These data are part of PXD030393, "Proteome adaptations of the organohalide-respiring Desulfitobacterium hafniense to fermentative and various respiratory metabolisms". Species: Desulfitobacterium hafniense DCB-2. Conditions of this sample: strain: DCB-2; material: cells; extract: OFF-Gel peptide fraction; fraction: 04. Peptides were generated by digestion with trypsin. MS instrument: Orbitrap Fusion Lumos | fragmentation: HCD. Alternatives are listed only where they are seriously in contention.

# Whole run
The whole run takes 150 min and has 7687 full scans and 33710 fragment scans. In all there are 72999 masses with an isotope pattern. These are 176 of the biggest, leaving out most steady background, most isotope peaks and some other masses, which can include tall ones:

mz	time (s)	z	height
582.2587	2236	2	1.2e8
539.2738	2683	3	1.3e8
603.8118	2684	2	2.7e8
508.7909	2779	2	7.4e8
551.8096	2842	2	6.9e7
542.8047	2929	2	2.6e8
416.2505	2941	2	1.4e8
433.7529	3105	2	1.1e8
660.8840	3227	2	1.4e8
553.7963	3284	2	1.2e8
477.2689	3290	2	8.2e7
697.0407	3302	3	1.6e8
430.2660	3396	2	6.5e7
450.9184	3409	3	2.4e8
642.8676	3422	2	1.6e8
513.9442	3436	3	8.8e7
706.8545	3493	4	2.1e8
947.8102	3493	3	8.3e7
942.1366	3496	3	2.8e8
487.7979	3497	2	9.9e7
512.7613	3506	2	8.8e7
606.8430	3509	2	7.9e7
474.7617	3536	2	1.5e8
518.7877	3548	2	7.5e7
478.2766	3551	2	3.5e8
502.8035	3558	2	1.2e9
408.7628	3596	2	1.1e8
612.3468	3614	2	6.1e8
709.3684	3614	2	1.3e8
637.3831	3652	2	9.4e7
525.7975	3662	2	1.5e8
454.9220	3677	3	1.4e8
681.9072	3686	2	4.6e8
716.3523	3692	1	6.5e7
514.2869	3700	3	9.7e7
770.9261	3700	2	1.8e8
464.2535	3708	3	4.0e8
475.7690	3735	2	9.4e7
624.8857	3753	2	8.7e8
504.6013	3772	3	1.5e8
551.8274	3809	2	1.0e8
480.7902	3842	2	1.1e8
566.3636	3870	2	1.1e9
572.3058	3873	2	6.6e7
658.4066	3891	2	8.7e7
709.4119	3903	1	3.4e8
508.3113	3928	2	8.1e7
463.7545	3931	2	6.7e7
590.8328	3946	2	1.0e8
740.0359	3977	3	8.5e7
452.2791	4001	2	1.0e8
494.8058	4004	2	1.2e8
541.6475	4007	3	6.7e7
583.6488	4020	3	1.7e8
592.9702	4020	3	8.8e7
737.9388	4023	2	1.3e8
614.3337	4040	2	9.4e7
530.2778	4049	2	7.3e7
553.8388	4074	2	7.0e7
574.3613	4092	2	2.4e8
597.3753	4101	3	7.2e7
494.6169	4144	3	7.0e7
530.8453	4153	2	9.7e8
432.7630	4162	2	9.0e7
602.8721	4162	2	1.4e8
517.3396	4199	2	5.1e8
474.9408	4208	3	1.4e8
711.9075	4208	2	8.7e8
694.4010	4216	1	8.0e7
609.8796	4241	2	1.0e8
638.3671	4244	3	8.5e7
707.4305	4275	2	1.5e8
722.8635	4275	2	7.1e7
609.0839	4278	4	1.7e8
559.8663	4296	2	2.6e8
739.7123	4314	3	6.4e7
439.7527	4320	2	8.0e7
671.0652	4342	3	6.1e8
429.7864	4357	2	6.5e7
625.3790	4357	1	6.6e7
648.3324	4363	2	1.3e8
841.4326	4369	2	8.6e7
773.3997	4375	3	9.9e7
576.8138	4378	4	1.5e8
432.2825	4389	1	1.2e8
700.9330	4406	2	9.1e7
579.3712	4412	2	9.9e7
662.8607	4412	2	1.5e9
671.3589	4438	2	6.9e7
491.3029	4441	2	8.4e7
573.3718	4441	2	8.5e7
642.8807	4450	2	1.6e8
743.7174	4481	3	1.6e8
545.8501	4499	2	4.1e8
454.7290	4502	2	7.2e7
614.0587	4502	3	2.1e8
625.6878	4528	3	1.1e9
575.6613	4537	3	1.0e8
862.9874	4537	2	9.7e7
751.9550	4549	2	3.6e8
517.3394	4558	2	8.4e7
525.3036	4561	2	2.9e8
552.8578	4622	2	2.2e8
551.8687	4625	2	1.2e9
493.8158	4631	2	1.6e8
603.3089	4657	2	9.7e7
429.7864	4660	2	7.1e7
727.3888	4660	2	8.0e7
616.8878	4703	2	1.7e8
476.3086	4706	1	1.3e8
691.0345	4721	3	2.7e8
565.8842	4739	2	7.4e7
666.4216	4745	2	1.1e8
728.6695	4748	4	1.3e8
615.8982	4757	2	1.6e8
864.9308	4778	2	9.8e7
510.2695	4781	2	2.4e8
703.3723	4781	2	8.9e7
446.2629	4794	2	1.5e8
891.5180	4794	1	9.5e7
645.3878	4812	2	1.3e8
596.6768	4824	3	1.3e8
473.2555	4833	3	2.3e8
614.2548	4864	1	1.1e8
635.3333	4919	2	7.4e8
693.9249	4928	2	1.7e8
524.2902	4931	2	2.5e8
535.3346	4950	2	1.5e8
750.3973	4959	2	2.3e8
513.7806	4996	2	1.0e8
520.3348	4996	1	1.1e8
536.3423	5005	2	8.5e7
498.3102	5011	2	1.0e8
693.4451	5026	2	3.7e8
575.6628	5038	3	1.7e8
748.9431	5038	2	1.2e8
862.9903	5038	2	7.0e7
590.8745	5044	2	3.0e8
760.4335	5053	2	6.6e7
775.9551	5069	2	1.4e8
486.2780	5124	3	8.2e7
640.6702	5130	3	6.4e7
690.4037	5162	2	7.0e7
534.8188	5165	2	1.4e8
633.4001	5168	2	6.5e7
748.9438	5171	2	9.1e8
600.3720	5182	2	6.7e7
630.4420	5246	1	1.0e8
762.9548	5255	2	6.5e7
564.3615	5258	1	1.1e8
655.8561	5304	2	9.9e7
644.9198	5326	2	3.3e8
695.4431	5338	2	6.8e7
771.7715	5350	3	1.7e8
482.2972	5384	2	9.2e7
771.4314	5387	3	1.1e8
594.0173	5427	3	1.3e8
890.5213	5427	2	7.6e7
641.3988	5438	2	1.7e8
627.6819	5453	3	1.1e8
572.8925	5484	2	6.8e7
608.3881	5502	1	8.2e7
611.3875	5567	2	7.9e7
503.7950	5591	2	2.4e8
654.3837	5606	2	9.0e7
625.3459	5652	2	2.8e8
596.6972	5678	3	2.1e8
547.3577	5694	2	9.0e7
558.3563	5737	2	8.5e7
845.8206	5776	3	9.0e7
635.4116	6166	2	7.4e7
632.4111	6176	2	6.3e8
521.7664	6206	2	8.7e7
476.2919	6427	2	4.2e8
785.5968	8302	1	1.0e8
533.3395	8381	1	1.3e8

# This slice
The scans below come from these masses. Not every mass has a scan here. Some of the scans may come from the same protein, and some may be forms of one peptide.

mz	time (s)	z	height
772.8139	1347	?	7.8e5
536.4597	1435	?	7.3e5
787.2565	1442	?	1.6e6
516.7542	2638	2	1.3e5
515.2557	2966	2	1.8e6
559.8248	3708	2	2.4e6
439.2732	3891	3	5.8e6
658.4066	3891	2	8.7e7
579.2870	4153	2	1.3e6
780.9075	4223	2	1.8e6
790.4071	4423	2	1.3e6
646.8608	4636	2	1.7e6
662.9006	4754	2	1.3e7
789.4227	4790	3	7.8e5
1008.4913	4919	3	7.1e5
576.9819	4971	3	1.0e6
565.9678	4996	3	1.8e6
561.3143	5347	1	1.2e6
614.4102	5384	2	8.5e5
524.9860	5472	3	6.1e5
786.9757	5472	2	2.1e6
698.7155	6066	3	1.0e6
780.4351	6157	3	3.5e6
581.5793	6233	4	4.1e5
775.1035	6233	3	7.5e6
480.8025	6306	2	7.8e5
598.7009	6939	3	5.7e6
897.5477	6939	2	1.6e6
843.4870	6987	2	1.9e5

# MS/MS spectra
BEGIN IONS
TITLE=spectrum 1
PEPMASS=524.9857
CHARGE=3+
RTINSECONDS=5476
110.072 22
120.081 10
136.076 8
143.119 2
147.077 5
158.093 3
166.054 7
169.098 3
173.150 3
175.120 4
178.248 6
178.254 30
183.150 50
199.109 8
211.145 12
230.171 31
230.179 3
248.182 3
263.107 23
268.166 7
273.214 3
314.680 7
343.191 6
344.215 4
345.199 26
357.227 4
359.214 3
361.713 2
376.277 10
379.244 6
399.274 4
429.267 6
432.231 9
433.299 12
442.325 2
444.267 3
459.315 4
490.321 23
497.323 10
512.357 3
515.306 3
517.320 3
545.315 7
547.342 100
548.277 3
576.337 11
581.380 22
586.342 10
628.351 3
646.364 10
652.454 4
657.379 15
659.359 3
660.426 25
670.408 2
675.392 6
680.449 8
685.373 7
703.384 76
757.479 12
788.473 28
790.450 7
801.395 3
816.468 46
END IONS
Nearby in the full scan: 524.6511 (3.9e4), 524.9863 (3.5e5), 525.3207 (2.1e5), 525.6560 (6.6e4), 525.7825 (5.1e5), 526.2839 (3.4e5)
What each peak is: {"internal-LP-CO": 183.150, "internal-LP": 211.145, "whole tag": 230.171, "internal-GLP": 268.166, "b1": 345.199, "y1": 376.277, "y6^2+": 379.244, "b2": 432.231, "y2": 433.299, "y3": 490.321, "a3": 517.320, "b3": 545.315, "y4": 547.342, "b4-H2O": 628.351, "b4": 646.364, "y5": 660.426, "a5": 675.392, "b5-H2O": 685.373, "b5": 703.384, "y6": 757.479, "a6": 788.473, "b6": 816.468}
ID: [TMT6plex]-N[Deamidated]SLTGLPIGGGK[TMT6plex], 0.98

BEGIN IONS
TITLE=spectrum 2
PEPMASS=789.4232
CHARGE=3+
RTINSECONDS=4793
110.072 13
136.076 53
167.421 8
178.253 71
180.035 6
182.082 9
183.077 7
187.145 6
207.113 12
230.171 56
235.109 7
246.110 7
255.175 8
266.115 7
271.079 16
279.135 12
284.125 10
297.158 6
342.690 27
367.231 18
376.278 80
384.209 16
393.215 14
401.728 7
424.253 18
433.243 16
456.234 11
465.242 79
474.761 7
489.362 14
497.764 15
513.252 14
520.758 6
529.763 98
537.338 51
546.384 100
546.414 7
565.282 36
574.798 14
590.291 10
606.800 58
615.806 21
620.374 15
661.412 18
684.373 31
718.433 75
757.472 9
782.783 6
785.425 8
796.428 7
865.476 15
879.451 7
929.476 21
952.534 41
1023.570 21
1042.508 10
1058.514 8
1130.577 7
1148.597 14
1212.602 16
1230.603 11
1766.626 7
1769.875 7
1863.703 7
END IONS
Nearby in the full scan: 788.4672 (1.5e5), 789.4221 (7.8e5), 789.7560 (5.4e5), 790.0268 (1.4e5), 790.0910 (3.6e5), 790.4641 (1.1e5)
What each peak is: {"imm H": 110.072, "imm Y": 136.076, "internal-AY-CO": 207.113, "whole tag": 230.171, "internal-AY": 235.109, "b1": 367.231, "y1": 376.278, "b2": 424.253, "b6-H2O^2+": 456.234, "b6^2+": 465.242, "y2": 489.362, "b7-H2O^2+": 520.758, "b7^2+": 529.763, "b3": 537.338, "y3": 546.384, "b8^2+": 565.282, "b9-H2O^2+": 606.800, "b9^2+": 615.806, "y4": 661.412, "y5": 718.433, "b6": 929.476, "y7": 952.534, "y8": 1023.570, "b7": 1058.514, "b9-H2O": 1212.602, "b9": 1230.603}
ID: [TMT6plex]-HGLM[Dioxidation]TQEATLAYAGDGLK[TMT6plex], 0.85

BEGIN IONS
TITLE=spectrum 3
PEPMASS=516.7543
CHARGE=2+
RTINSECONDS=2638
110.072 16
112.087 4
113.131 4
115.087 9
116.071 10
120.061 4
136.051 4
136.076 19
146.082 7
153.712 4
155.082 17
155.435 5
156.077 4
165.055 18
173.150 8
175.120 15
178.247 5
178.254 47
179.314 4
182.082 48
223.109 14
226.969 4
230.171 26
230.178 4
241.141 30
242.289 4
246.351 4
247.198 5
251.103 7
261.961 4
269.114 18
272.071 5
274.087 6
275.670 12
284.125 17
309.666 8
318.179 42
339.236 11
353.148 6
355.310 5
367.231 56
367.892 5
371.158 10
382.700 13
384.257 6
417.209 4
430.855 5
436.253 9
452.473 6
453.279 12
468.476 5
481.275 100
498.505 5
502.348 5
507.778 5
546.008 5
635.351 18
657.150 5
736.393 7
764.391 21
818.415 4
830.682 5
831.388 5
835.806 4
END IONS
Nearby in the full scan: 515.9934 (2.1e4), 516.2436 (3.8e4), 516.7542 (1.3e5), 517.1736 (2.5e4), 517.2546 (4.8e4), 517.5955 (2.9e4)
What each peak is: {"imm H": 110.072, "imm Y": 136.076, "internal-PG": 155.082, "y1": 182.082, "whole tag": 230.171, "y2-H2O": 251.103, "y2": 269.114, "internal-PGE": 284.125, "b4-NH3^2+": 309.666, "b4^2+": 318.179, "a1": 339.236, "b1": 367.231, "internal-PGES": 371.158, "b5^2+": 382.700, "b6-H2O^2+": 417.209, "a2": 453.279, "b2": 481.275, "b4": 635.351, "a5": 736.393, "b5": 764.391}
ID: [TMT6plex]-HNPGESY, 0.95

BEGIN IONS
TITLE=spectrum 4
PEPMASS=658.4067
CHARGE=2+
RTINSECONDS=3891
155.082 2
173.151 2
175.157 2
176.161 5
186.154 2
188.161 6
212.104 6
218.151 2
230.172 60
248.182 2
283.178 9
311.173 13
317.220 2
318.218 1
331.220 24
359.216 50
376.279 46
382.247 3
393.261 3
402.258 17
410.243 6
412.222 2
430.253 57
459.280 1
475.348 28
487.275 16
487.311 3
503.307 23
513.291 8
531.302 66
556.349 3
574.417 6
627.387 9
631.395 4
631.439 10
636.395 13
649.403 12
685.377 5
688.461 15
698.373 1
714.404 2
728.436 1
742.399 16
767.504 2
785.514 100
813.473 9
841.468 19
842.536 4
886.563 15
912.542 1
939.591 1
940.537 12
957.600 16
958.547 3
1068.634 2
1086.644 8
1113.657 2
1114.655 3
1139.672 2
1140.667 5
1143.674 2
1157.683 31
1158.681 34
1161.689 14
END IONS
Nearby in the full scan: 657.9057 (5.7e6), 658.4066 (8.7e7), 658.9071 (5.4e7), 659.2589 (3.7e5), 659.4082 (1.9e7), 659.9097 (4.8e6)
What each peak is: {"internal-PG": 155.082, "internal-PGG": 212.104, "whole tag": 230.172, "internal-PGGV": 311.173, "a1": 331.220, "b1": 359.216, "y1": 376.279, "y6^2+": 393.261, "a2": 402.258, "internal-PGGVV": 410.243, "b2": 430.253, "y2": 475.348, "a3": 503.307, "b3-H2O": 513.291, "b3": 531.302, "y3": 574.417, "y4": 631.439, "p-H2O^2+": 649.403, "b5": 685.377, "y5": 688.461, "a6": 714.404, "b6": 742.399, "y6": 785.514, "a7": 813.473, "b7": 841.468, "y7": 886.563, "a8": 912.542, "y8-H2O": 939.591, "b8": 940.537, "y8": 957.600}
ID: [TMT6plex]-EATPGGVVK[TMT6plex], 0.99

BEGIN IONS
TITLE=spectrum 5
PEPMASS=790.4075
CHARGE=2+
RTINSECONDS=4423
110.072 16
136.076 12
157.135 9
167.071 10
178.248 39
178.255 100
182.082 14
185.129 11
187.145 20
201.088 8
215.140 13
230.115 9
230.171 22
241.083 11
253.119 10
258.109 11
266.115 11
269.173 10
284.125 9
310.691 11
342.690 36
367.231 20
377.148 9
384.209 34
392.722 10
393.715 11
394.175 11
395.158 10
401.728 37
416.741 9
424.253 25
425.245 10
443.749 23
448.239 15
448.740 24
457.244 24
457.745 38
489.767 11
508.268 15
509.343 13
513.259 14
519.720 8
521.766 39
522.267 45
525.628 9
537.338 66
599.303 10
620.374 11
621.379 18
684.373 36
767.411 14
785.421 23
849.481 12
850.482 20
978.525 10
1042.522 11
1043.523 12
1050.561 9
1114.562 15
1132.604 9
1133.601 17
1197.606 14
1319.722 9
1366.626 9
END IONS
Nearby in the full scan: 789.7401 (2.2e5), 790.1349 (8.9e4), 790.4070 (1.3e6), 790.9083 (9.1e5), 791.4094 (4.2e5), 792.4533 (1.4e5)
Relative to scan 2, the neutral mass is about 786.45 Da lighter. The peaks in common include that scan's b1, b2 and b3.
What each peak is: {"imm H": 110.072, "imm Y": 136.076, "y1": 182.082, "whole tag": 230.171, "y2": 253.119, "b1": 367.231, "internal-M[Oxidation]TQ": 377.148, "b2": 424.253, "b6-H2O^2+": 448.239, "b6^2+": 457.244, "a3": 509.343, "b7^2+": 521.766, "b7^2+ M+1": 522.267, "b3": 537.338, "b4-CH4SO": 620.374, "b4": 684.373, "b5-H2O": 767.411, "b5": 785.421, "b6-CH4SO": 849.481, "b7-CH4SO": 978.525, "b7": 1042.522, "b7 M+1": 1043.523}
ID: [TMT6plex]-HGLM[Oxidation]TQEATLAY, 0.99

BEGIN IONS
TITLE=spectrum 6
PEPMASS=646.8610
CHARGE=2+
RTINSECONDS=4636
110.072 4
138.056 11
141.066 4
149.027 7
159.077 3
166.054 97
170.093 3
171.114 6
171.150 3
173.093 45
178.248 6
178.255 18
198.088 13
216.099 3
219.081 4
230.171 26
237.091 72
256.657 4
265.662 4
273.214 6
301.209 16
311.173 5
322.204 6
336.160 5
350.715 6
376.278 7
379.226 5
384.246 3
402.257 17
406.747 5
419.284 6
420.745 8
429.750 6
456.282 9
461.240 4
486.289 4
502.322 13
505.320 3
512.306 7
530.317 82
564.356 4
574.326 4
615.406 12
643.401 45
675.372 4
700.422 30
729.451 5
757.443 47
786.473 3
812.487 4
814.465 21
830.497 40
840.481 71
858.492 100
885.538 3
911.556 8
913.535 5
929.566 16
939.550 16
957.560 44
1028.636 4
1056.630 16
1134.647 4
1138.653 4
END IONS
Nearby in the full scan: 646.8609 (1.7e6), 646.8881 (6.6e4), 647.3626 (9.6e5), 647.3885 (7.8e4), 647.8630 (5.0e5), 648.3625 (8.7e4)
What each peak is: {"internal-GT-H2O": 141.066, "internal-GT": 159.077, "y1": 166.054, "internal-LG": 171.114, "y2-CH4SO": 173.093, "internal-GGT-H2O": 198.088, "internal-GGT": 216.099, "y2-H2O": 219.081, "whole tag": 230.171, "y2": 237.091, "a1": 273.214, "b1": 301.209, "y3": 336.160, "b2-H2O": 384.246, "b2": 402.257, "a3": 502.322, "b3-H2O": 512.306, "b3": 530.317, "a4": 615.406, "b4": 643.401, "b5": 700.422, "a6": 729.451, "b6": 757.443, "a7": 830.497, "b7-H2O": 840.481, "b7": 858.492, "a8": 929.566, "b8-H2O": 939.550, "b8": 957.560, "a9": 1028.636, "b9": 1056.630}
ID: [TMT6plex]-ATQLGGTVVAM[Oxidation], 0.99

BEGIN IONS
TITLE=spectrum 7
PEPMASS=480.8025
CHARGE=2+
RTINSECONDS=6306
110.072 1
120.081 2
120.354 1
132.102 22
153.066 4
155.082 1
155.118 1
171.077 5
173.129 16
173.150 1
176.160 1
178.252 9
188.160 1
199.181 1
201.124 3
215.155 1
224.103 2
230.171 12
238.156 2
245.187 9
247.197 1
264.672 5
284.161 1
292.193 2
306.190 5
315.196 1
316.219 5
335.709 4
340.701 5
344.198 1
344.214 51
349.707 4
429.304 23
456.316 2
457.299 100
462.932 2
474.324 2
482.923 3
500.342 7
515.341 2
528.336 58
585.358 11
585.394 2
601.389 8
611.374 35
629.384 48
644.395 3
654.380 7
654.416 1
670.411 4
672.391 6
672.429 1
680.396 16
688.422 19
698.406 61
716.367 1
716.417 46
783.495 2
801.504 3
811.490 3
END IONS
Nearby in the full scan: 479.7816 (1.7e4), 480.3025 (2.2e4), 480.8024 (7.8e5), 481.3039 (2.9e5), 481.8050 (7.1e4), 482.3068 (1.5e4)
What each peak is: {"y1": 132.102, "internal-SL-CO": 173.129, "internal-SL": 201.124, "whole tag": 230.171, "y2": 245.187, "a1": 316.219, "b1": 344.214, "a2": 429.304, "b2": 457.299, "a3": 500.342, "b3": 528.336, "a4": 601.389, "b4-H2O": 611.374, "b4": 629.384, "a5": 688.422, "b5-H2O": 698.406, "b5": 716.417, "b6-H2O": 811.490}
ID: [TMT6plex]-NLATSLL, 0.99

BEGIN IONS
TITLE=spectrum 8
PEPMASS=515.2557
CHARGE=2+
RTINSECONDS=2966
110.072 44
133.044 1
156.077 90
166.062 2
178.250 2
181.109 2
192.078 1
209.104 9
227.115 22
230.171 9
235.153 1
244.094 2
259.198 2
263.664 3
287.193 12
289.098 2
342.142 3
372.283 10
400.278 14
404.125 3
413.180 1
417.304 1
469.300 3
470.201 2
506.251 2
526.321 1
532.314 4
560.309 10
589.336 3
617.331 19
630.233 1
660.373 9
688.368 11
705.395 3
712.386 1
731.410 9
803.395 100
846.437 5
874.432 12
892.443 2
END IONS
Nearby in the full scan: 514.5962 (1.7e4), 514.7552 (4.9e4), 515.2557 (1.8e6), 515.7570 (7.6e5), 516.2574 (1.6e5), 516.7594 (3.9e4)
What each peak is: {"imm H": 110.072, "imm C(cam)": 133.044, "y1": 156.077, "y2-H2O": 209.104, "y2": 227.115, "whole tag": 230.171, "internal-GAD": 244.094, "a1": 259.198, "b1": 287.193, "internal-C[Carbamidomethyl]GA": 289.098, "y3": 342.142, "a2": 372.283, "b2": 400.278, "internal-C[Carbamidomethyl]GAD": 404.125, "y4": 413.180, "y5": 470.201, "p-H2O^2+": 506.251, "a3": 532.314, "b3": 560.309, "a4": 589.336, "b4": 617.331, "y6": 630.233, "a5": 660.373, "b5": 688.368, "b6": 803.395, "a7": 846.437, "b7": 874.432}
ID: [TMT6plex]-GIC[Carbamidomethyl]GADAH, 0.99

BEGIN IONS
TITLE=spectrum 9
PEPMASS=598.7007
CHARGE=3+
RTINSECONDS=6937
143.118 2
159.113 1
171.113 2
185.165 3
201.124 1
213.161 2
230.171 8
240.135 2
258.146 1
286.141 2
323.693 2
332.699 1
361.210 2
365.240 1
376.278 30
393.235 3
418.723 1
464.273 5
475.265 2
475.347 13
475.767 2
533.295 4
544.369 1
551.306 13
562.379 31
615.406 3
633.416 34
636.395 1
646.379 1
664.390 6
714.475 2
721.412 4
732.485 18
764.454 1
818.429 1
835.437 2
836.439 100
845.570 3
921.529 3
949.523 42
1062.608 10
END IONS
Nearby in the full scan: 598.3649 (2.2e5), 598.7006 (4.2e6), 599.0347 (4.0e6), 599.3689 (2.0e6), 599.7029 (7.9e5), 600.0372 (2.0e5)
What each peak is: {"internal-IG-CO": 143.118, "internal-IG": 171.113, "internal-IV-CO": 185.165, "internal-SI": 201.124, "internal-IV": 213.161, "whole tag": 230.171, "internal-SIG-H2O": 240.135, "internal-SIG": 258.146, "internal-IGD": 286.141, "a1": 365.240, "y1": 376.278, "b1": 393.235, "b2": 464.273, "y2": 475.347, "b3-H2O": 533.295, "y3-H2O": 544.369, "b3": 551.306, "y3": 562.379, "y4-H2O": 615.406, "y4": 633.416, "a4": 636.395, "b4-H2O": 646.379, "b4": 664.390, "y5-H2O": 714.475, "b5": 721.412, "y5": 732.485, "b6-H2O": 818.429, "b6": 836.439, "y6": 845.570, "a7": 921.529, "b7": 949.523, "b8": 1062.608}
ID: [TMT6plex]-YASIGDIIVASVK[TMT6plex], 0.99

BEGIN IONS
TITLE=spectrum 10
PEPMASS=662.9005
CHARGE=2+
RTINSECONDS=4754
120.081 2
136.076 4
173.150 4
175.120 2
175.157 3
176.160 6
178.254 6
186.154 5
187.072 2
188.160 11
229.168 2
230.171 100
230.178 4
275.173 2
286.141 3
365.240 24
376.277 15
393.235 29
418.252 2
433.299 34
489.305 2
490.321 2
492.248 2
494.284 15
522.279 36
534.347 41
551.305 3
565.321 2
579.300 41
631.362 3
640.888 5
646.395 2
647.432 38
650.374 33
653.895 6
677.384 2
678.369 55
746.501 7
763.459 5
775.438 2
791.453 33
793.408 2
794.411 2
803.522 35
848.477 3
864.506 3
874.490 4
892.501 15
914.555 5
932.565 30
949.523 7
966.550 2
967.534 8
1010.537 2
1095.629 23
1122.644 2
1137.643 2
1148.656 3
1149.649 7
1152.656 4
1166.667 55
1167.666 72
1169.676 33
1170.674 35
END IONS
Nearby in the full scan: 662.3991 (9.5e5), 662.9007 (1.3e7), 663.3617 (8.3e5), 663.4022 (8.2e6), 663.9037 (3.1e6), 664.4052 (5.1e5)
What each peak is: {"imm Y": 136.076, "internal-EG": 187.072, "whole tag": 230.171, "internal-EGV": 286.141, "a1": 365.240, "y1": 376.277, "b1": 393.235, "y2": 433.299, "a2": 494.284, "b2": 522.279, "y3": 534.347, "a3": 551.305, "b3": 579.300, "y4": 647.432, "a4": 650.374, "p-H2O^2+": 653.895, "b4": 678.369, "y5": 746.501, "a5": 763.459, "b5": 791.453, "y6": 803.522, "a6": 864.506, "b6-H2O": 874.490, "b6": 892.501, "y7-H2O": 914.555, "y7": 932.565, "b7": 949.523}
ID: [TMT6plex]-YEGVLTGK[TMT6plex], 0.99

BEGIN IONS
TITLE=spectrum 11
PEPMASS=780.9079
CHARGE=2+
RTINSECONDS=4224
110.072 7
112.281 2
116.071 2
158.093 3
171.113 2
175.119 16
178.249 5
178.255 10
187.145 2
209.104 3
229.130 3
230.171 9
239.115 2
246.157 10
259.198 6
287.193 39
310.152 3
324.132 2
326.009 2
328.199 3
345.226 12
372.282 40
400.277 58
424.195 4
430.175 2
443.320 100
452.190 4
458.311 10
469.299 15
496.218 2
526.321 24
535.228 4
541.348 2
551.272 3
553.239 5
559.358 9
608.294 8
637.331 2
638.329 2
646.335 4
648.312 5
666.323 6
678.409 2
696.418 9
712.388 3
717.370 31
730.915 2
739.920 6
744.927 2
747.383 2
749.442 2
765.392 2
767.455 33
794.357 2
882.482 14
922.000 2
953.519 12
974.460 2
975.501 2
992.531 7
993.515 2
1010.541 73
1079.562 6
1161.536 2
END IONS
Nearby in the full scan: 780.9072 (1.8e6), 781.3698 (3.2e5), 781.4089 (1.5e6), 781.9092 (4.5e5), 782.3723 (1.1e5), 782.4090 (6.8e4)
Compared with scan 8, the neutral mass is about 531.30 Da heavier. The peaks in common include scan 8's b1 and b2. Shifted by that mass: scan 8's y6 to 1161.536 (y11 here).
What each peak is: {"imm H": 110.072, "y1-NH3": 158.093, "internal-VA": 171.113, "y1": 175.119, "internal-AH": 209.104, "y2-NH3": 229.130, "whole tag": 230.171, "internal-HT": 239.115, "y2": 246.157, "a1": 259.198, "b1": 287.193, "internal-AHT": 310.152, "internal-DAH": 324.132, "y3-NH3": 328.199, "y3": 345.226, "a2": 372.282, "b2": 400.277, "y4": 458.311, "y5-H2O": 541.348, "b3": 551.272, "y5": 559.358, "b4": 608.294, "y6-H2O": 678.409, "y6": 696.418, "y7-H2O": 749.442, "y7": 767.455, "b6": 794.357, "y8": 882.482, "y9": 953.519, "y10-H2O": 992.531, "y10-NH3": 993.515, "y10": 1010.541, "y11": 1161.536}
ID: [TMT6plex]-GIC[Trioxidation]GADAHTIVAR, 0.90

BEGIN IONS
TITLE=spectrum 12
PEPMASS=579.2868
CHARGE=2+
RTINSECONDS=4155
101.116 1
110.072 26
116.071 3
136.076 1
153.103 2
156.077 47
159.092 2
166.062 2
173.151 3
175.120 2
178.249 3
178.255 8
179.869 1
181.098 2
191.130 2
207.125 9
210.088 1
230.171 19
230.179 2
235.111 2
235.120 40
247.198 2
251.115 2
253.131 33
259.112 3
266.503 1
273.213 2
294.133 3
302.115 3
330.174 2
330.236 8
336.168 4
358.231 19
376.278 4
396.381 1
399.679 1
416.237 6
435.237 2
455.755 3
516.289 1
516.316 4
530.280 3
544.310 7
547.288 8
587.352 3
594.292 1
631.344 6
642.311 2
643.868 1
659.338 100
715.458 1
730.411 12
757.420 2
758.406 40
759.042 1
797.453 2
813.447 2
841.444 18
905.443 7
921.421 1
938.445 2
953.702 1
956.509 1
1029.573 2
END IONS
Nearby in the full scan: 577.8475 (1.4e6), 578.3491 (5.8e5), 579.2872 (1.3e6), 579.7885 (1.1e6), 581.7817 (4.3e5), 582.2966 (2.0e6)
What each peak is: {"imm H": 110.072, "y1": 156.077, "imm W": 159.092, "whole tag": 230.171, "y2-H2O": 235.120, "y2": 253.131, "internal-WD": 302.115, "a1": 330.236, "y3-CH4SO": 336.168, "b1": 358.231, "y4-CH4SO": 435.237, "a2": 516.316, "b2": 544.310, "p-CH4SO^2+": 547.288, "a3": 631.344, "b3-NH3": 642.311, "b3": 659.338, "a4": 730.411, "b4": 758.406, "b5-CH4SO": 841.444, "b5": 905.443}
ID: [TMT6plex]-QWDVM[Oxidation]PH, 0.99

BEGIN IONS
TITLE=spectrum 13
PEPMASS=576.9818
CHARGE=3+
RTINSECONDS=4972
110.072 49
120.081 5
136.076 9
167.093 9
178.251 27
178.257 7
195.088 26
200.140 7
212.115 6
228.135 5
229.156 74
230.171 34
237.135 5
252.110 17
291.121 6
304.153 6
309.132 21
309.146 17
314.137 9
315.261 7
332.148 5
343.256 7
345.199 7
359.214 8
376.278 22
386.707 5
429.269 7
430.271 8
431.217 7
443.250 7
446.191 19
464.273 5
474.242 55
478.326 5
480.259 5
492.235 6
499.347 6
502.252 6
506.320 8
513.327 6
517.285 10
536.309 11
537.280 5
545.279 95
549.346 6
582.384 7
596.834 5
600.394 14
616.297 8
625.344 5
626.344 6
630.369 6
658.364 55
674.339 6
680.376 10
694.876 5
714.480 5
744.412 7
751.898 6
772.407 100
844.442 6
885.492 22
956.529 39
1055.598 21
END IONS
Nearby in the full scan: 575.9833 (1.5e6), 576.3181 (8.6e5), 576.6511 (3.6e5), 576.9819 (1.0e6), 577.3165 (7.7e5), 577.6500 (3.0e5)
What each peak is: {"imm H": 110.072, "internal-HG-CO": 167.093, "internal-HG": 195.088, "internal-IN-CO": 200.140, "internal-IN": 228.135, "y2": 229.156, "whole tag": 230.171, "internal-VH": 237.135, "internal-HN": 252.110, "internal-GHN": 309.132, "internal-HGH": 332.148, "b1": 359.214, "internal-VHGH": 431.217, "internal-HGHN": 446.191, "b2": 474.242, "y4": 480.259, "a3": 517.285, "y5": 537.280, "b3": 545.279, "b9^2+": 596.834, "b10^2+": 625.344, "a4": 630.369, "b4": 658.364, "y6": 674.339, "a5": 744.412, "b5": 772.407, "y8": 844.442, "b6": 885.492, "b7": 956.529, "b8": 1055.598}
ID: [TMT6plex]-EDAINIAVHGHNPL, 0.99

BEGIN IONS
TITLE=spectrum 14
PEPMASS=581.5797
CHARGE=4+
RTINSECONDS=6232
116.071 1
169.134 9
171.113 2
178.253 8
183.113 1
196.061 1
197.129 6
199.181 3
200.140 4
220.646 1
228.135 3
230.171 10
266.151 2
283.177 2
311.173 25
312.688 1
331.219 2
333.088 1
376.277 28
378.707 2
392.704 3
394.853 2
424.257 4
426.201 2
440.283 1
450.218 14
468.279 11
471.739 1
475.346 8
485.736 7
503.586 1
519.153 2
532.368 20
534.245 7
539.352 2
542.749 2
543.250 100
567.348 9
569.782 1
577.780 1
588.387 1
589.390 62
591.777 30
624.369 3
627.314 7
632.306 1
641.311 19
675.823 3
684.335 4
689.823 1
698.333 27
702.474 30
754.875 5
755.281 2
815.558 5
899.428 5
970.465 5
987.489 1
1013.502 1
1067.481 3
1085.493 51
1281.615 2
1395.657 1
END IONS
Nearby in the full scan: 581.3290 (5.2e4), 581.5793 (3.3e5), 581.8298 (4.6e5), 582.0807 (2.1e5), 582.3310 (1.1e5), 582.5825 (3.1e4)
What each peak is: {"internal-PV-CO": 169.134, "internal-LG": 171.113, "internal-PV": 197.129, "internal-NI-CO": 200.140, "internal-NI": 228.135, "whole tag": 230.171, "internal-PVN": 311.173, "b4^2+": 312.688, "b1": 331.219, "internal-GC[Carbamidomethyl]D": 333.088, "y1": 376.277, "b5^2+": 392.704, "internal-PVNI": 424.257, "internal-DPVN": 426.201, "a2": 440.283, "b6^2+": 450.218, "b2": 468.279, "y2": 475.346, "b7^2+": 485.736, "y3": 532.368, "b8-H2O^2+": 534.245, "a3": 539.352, "b8^2+": 543.250, "b3": 567.348, "y4": 589.390, "b9^2+": 591.777, "b4": 624.369, "b10-H2O^2+": 632.306, "b10^2+": 641.311, "b11-NH3^2+": 689.823, "b11^2+": 698.333, "y5": 702.474, "b12^2+": 754.875, "y6": 815.558, "b6": 899.428, "b7": 970.465, "b8-H2O": 1067.481, "b8": 1085.493, "b10": 1281.615, "b11": 1395.657}
ID: [TMT6plex]-THVGC[Carbamidomethyl]DADPVNILLGGVK[TMT6plex], 0.99

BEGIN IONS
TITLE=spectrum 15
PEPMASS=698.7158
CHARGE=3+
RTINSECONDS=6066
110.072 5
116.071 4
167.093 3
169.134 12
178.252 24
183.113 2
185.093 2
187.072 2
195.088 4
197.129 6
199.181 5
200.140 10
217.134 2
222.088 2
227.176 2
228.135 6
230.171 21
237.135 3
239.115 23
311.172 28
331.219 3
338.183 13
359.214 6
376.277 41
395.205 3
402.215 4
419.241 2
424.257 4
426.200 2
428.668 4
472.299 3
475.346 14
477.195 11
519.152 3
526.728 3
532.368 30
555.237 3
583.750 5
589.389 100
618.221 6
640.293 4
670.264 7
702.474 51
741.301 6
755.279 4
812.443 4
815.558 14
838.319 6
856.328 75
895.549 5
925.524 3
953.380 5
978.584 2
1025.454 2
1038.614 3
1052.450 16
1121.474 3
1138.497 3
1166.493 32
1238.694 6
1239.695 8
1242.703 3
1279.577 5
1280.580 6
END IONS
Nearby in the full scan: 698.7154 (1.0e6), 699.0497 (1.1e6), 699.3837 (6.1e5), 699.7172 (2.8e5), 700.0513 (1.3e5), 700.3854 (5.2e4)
Compared with scan 14, the neutral mass is about 229.16 Da lighter. The peaks in common include that scan's y1, y2, y3, y4, y5 and y6. Shifted by that mass: that scan's b2 to 239.115, b3 to 338.183, b4 to 395.205, b6 to 670.264, b7 to 741.301.
What each peak is: {"imm H": 110.072, "internal-PV-CO": 169.134, "internal-DA": 187.072, "internal-PV": 197.129, "internal-IL-CO": 199.181, "internal-NI-CO": 200.140, "internal-IL": 227.176, "internal-NI": 228.135, "whole tag": 230.171, "internal-HV": 237.135, "b2": 239.115, "internal-PVN": 311.172, "b3": 338.183, "y1": 376.277, "b4": 395.205, "internal-PVNI": 424.257, "internal-DPVN": 426.200, "b8^2+": 428.668, "y2": 475.346, "b9^2+": 477.195, "b10^2+": 526.728, "y3": 532.368, "b5": 555.237, "b11^2+": 583.750, "y4": 589.389, "b12^2+": 640.293, "b6": 670.264, "y5": 702.474, "b7": 741.301, "y6": 815.558, "b8-H2O": 838.319, "b8": 856.328, "b9": 953.380, "b10": 1052.450, "a11": 1138.497, "b11": 1166.493, "b12": 1279.577, "b12 M+1": 1280.580}
ID: THVGC[Carbamidomethyl]DADPVNILLGGVK[TMT6plex], 0.99

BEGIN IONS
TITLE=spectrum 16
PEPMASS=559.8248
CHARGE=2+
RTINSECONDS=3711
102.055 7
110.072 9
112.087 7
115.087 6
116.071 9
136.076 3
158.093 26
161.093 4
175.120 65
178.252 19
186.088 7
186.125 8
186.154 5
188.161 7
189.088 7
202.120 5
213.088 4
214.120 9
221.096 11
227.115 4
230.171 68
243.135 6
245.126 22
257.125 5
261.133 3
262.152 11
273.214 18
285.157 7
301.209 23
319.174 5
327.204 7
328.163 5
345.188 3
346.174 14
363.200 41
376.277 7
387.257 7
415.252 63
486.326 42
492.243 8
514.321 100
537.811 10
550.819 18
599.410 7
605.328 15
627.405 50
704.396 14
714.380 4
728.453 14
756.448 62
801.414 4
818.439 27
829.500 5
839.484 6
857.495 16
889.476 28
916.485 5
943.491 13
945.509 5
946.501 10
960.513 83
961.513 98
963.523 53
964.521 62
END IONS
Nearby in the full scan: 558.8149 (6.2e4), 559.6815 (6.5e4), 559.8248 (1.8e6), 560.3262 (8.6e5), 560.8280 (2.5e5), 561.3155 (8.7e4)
What each peak is: {"imm E": 102.055, "imm R-NH3": 112.087, "y1-NH3": 158.093, "internal-TS-CO": 161.093, "y1": 175.120, "internal-NV-CO": 186.125, "internal-TS": 189.088, "internal-NV": 214.120, "whole tag": 230.171, "internal-LE": 243.135, "y2-NH3": 245.126, "y2": 262.152, "a1": 273.214, "b1": 301.209, "internal-NVL": 327.204, "y3-H2O": 345.188, "y3-NH3": 346.174, "y3": 363.200, "a2": 387.257, "b2": 415.252, "a3": 486.326, "y4": 492.243, "b3": 514.321, "p-H2O^2+": 550.819, "a4": 599.410, "y5": 605.328, "b4": 627.405, "y6": 704.396, "a5": 728.453, "b5": 756.448, "y7-NH3": 801.414, "y7": 818.439, "a6": 829.500, "b6-H2O": 839.484, "b6": 857.495}
ID: [TMT6plex]-ANVLETSR, 0.99

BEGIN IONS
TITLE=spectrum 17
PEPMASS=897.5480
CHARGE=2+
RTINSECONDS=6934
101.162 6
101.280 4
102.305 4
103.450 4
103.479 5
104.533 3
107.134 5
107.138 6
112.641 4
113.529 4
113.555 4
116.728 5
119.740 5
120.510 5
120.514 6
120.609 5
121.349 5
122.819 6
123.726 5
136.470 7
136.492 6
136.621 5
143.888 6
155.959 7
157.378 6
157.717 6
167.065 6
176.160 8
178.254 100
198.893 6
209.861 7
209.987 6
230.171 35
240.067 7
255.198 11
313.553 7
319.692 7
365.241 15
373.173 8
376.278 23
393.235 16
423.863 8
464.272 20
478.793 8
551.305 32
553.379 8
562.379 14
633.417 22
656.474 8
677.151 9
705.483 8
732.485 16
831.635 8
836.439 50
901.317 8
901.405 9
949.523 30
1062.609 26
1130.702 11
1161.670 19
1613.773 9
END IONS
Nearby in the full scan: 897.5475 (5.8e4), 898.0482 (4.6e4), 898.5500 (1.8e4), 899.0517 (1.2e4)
Same neutral mass as scan 9, at another charge and at about the same time. The peaks in common include scan 9's b3, b6, b7, b8, y1, y3, y4 and y5.
What each peak is: {"whole tag": 230.171, "a1": 365.241, "internal-SIGD": 373.173, "y1": 376.278, "b1": 393.235, "b2": 464.272, "b3": 551.305, "y3": 562.379, "y4": 633.417, "y5": 732.485, "b6": 836.439, "b7": 949.523, "b8": 1062.609, "y9": 1130.702, "b9": 1161.670}
ID: [TMT6plex]-YASIGDIIVASVK[TMT6plex], 0.99

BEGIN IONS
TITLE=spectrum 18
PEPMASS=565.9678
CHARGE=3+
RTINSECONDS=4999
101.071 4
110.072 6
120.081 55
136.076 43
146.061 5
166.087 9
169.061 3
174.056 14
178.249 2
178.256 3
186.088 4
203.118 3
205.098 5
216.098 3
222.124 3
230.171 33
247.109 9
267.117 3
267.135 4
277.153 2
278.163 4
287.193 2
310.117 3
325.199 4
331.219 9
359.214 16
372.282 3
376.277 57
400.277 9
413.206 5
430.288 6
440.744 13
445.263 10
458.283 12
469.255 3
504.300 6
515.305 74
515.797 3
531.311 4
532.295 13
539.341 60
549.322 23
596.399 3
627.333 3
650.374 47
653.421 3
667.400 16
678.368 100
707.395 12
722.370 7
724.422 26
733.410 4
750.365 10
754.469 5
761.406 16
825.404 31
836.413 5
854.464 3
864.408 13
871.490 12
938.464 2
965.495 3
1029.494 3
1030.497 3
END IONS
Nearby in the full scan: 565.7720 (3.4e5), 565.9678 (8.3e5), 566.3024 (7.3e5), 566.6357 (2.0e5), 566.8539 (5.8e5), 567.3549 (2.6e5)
What each peak is: {"imm Q": 101.071, "imm F": 120.081, "imm Y": 136.076, "internal-GQ": 186.088, "internal-FG": 205.098, "whole tag": 230.171, "a1": 331.219, "b1": 359.214, "y1": 376.277, "a2": 430.288, "b2": 458.283, "b3": 515.305, "y2": 539.341, "y3-NH3": 650.374, "y3": 667.400, "b4": 678.368, "y4-NH3": 707.395, "y4": 724.422, "b5-CH4SO": 761.406, "b5": 825.404, "y5-NH3": 854.464, "y5": 871.490, "b7-CH4SO": 965.495, "b7": 1029.494, "b7 M+1": 1030.497}
ID: [TMT6plex]-EVGYM[Oxidation]FGQYK[TMT6plex], 0.99

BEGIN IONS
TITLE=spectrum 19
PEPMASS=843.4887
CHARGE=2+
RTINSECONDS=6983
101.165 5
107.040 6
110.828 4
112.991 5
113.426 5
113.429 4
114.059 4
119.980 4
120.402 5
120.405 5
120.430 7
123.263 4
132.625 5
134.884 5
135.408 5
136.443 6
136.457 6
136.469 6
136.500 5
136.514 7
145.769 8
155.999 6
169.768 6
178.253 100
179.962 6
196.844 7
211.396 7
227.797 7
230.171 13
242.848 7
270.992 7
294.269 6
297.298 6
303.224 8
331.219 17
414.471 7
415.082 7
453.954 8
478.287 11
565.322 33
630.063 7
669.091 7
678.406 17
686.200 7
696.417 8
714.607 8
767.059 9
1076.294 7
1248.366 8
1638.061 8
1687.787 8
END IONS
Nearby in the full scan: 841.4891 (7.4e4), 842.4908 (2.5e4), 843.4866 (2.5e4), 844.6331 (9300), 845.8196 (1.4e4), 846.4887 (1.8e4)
What each peak is: no assignments
ID: none found

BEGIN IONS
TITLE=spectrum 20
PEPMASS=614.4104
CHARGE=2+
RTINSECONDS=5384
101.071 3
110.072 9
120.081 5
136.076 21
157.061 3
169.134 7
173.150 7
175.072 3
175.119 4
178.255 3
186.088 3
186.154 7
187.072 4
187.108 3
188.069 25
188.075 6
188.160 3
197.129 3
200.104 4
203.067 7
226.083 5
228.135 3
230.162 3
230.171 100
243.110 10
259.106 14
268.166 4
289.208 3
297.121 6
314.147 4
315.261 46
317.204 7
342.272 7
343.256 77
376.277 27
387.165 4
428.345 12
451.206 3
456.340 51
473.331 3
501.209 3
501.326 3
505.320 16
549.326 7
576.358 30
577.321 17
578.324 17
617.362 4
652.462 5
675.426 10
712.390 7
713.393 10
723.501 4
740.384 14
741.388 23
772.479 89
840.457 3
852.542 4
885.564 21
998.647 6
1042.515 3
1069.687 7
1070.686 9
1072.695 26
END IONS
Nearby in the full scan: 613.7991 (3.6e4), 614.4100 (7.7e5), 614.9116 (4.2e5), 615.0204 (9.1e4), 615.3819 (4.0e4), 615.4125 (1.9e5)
What each peak is: {"internal-PV-CO": 169.134, "internal-PV": 197.129, "whole tag": 230.171, "internal-PVA": 268.166, "a1": 315.261, "b1": 343.256, "y1": 376.277, "a2": 428.345, "b2": 456.340, "y2": 505.320, "y3": 576.358, "b4": 652.462, "y4": 675.426, "b5": 723.501, "y5": 772.479, "b6": 852.542, "y6": 885.564}
ID: [TMT6plex]-LLPVAEK[TMT6plex], 0.99

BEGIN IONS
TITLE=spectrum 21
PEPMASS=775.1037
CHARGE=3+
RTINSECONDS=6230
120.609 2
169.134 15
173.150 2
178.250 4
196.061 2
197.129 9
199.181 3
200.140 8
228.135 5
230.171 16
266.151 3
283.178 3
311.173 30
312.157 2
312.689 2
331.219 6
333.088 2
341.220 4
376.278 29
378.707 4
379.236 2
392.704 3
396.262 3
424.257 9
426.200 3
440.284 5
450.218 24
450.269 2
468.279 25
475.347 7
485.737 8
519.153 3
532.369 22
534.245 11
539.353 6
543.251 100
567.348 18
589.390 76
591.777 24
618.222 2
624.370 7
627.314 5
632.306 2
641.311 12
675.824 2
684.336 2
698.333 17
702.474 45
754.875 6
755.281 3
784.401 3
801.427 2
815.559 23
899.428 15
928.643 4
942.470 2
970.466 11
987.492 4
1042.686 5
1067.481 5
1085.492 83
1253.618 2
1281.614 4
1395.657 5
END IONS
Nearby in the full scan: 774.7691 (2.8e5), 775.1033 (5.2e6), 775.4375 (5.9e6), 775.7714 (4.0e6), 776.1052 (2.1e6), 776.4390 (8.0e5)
Same neutral mass as scan 14, at another charge and at about the same time. The peaks in common include scan 14's b11^2+, b12^2+, y1, y2, y3, y4, y5 and y6.
What each peak is: {"internal-PV-CO": 169.134, "internal-PV": 197.129, "internal-NI-CO": 200.140, "internal-NI": 228.135, "whole tag": 230.171, "internal-PVN": 311.173, "internal-DPV": 312.157, "b4^2+": 312.689, "b1": 331.219, "internal-GC[Carbamidomethyl]D": 333.088, "internal-NIL": 341.220, "y1": 376.278, "b5^2+": 392.704, "internal-PVNI": 424.257, "internal-DPVN": 426.200, "a2": 440.284, "b6^2+": 450.218, "b2-H2O": 450.269, "b2": 468.279, "y2": 475.347, "b7^2+": 485.737, "y3": 532.369, "b8-H2O^2+": 534.245, "a3": 539.353, "b8^2+": 543.251, "b3": 567.348, "y4": 589.390, "b9^2+": 591.777, "b4": 624.370, "b10-H2O^2+": 632.306, "b10^2+": 641.311, "b11^2+": 698.333, "y5": 702.474, "b12^2+": 754.875, "b5": 784.401, "y6": 815.559, "b6": 899.428, "y7": 928.643, "a7": 942.470, "b7": 970.466, "y8": 1042.686, "b8-H2O": 1067.481, "b8": 1085.492, "a10": 1253.618, "b10": 1281.614, "b11": 1395.657}
ID: [TMT6plex]-THVGC[Carbamidomethyl]DADPVNILLGGVK[TMT6plex], 0.99

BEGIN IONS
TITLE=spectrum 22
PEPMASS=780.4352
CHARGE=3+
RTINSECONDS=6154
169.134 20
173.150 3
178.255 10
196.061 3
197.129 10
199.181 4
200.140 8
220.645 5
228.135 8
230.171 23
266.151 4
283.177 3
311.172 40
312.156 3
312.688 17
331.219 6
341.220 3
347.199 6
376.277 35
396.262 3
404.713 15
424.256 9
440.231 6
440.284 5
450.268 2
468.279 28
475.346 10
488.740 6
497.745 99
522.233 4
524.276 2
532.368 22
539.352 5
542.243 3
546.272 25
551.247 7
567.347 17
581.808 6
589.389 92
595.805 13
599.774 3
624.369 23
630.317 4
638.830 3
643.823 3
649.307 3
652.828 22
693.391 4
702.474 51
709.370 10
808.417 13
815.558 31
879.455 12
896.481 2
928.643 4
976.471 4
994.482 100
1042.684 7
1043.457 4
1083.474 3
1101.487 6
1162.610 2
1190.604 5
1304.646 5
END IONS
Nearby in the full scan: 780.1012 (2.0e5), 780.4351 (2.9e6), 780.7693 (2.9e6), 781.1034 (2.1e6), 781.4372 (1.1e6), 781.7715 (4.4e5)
What each peak is: no assignments
ID: none found

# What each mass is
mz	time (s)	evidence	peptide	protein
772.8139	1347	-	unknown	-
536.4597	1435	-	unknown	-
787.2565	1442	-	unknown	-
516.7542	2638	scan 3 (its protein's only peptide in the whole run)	[TMT6plex]-HNPGESY	Diguanylate cyclase/phosphodiesterase with PAS/PAC sensor(S) (B8FWP7) (rests on one peptide)
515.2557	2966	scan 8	[TMT6plex]-GIC[Carbamidomethyl]GADAH	Carbon monoxide dehydrogenase (B8FRP8)
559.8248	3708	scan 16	[TMT6plex]-ANVLETSR	leuB
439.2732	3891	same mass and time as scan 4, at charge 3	[TMT6plex]-EATPGGVVK[TMT6plex]	rplN
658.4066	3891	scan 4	[TMT6plex]-EATPGGVVK[TMT6plex]	rplN
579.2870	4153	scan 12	[TMT6plex]-QWDVM[Oxidation]PH	Carbon monoxide dehydrogenase (B8FRP8)
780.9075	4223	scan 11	[TMT6plex]-GIC[Trioxidation]GADAHTIVAR	Carbon monoxide dehydrogenase (B8FRP8)
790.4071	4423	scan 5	[TMT6plex]-HGLM[Oxidation]TQEATLAY	Carbon monoxide dehydrogenase (B8FRP8)
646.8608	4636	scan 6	[TMT6plex]-ATQLGGTVVAM[Oxidation]	Glutamate dehydrogenase (B8G0B1)
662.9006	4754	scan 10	[TMT6plex]-YEGVLTGK[TMT6plex]	Glutamate dehydrogenase (B8G0B1)
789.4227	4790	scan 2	[TMT6plex]-HGLM[Dioxidation]TQEATLAYAGDGLK[TMT6plex]	Carbon monoxide dehydrogenase (B8FRP8)
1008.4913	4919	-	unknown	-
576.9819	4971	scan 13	[TMT6plex]-EDAINIAVHGHNPL	Carbon monoxide dehydrogenase (B8FRP8)
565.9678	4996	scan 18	[TMT6plex]-EVGYM[Oxidation]FGQYK[TMT6plex]	Glutamate dehydrogenase (B8G0B1)
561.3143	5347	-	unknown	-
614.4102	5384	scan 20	[TMT6plex]-LLPVAEK[TMT6plex]	Carbon monoxide dehydrogenase (B8FRP8)
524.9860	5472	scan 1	[TMT6plex]-N[Deamidated]SLTGLPIGGGK[TMT6plex]	Glutamate dehydrogenase (B8G0B1)
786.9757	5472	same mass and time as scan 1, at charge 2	[TMT6plex]-N[Deamidated]SLTGLPIGGGK[TMT6plex]	Glutamate dehydrogenase (B8G0B1)
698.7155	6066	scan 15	THVGC[Carbamidomethyl]DADPVNILLGGVK[TMT6plex]	Carbon monoxide dehydrogenase (B8FRP8)
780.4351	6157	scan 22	unknown	-
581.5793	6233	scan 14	[TMT6plex]-THVGC[Carbamidomethyl]DADPVNILLGGVK[TMT6plex]	Carbon monoxide dehydrogenase (B8FRP8)
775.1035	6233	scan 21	[TMT6plex]-THVGC[Carbamidomethyl]DADPVNILLGGVK[TMT6plex]	Carbon monoxide dehydrogenase (B8FRP8)
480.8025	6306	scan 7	[TMT6plex]-NLATSLL	rplQ
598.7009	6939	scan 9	[TMT6plex]-YASIGDIIVASVK[TMT6plex]	rplN
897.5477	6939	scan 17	[TMT6plex]-YASIGDIIVASVK[TMT6plex]	rplN
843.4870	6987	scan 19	unknown	-

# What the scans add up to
- Scans 1, 6, 10 and 18: 4 peptides of Glutamate dehydrogenase (Dhaf_4852, B8G0B1). These scans cover residues 114-125, 172-181, 187-194 and 248-258 of its 444 residues.
- Scans 2, 5, 8, 11, 12, 13, 14, 15, 20 and 21: 8 peptides of Carbon monoxide dehydrogenase (Dhaf_3792, B8FRP8). These scans cover residues 14-20, 66-78, 178-184, 197-214, 251-264 and 485-502 of its 635 residues.
- Scans 4, 9 and 17: 2 peptides of Large ribosomal subunit protein uL14 (rplN, B8G1X6). These scans cover residues 32-53 of its 122 residues.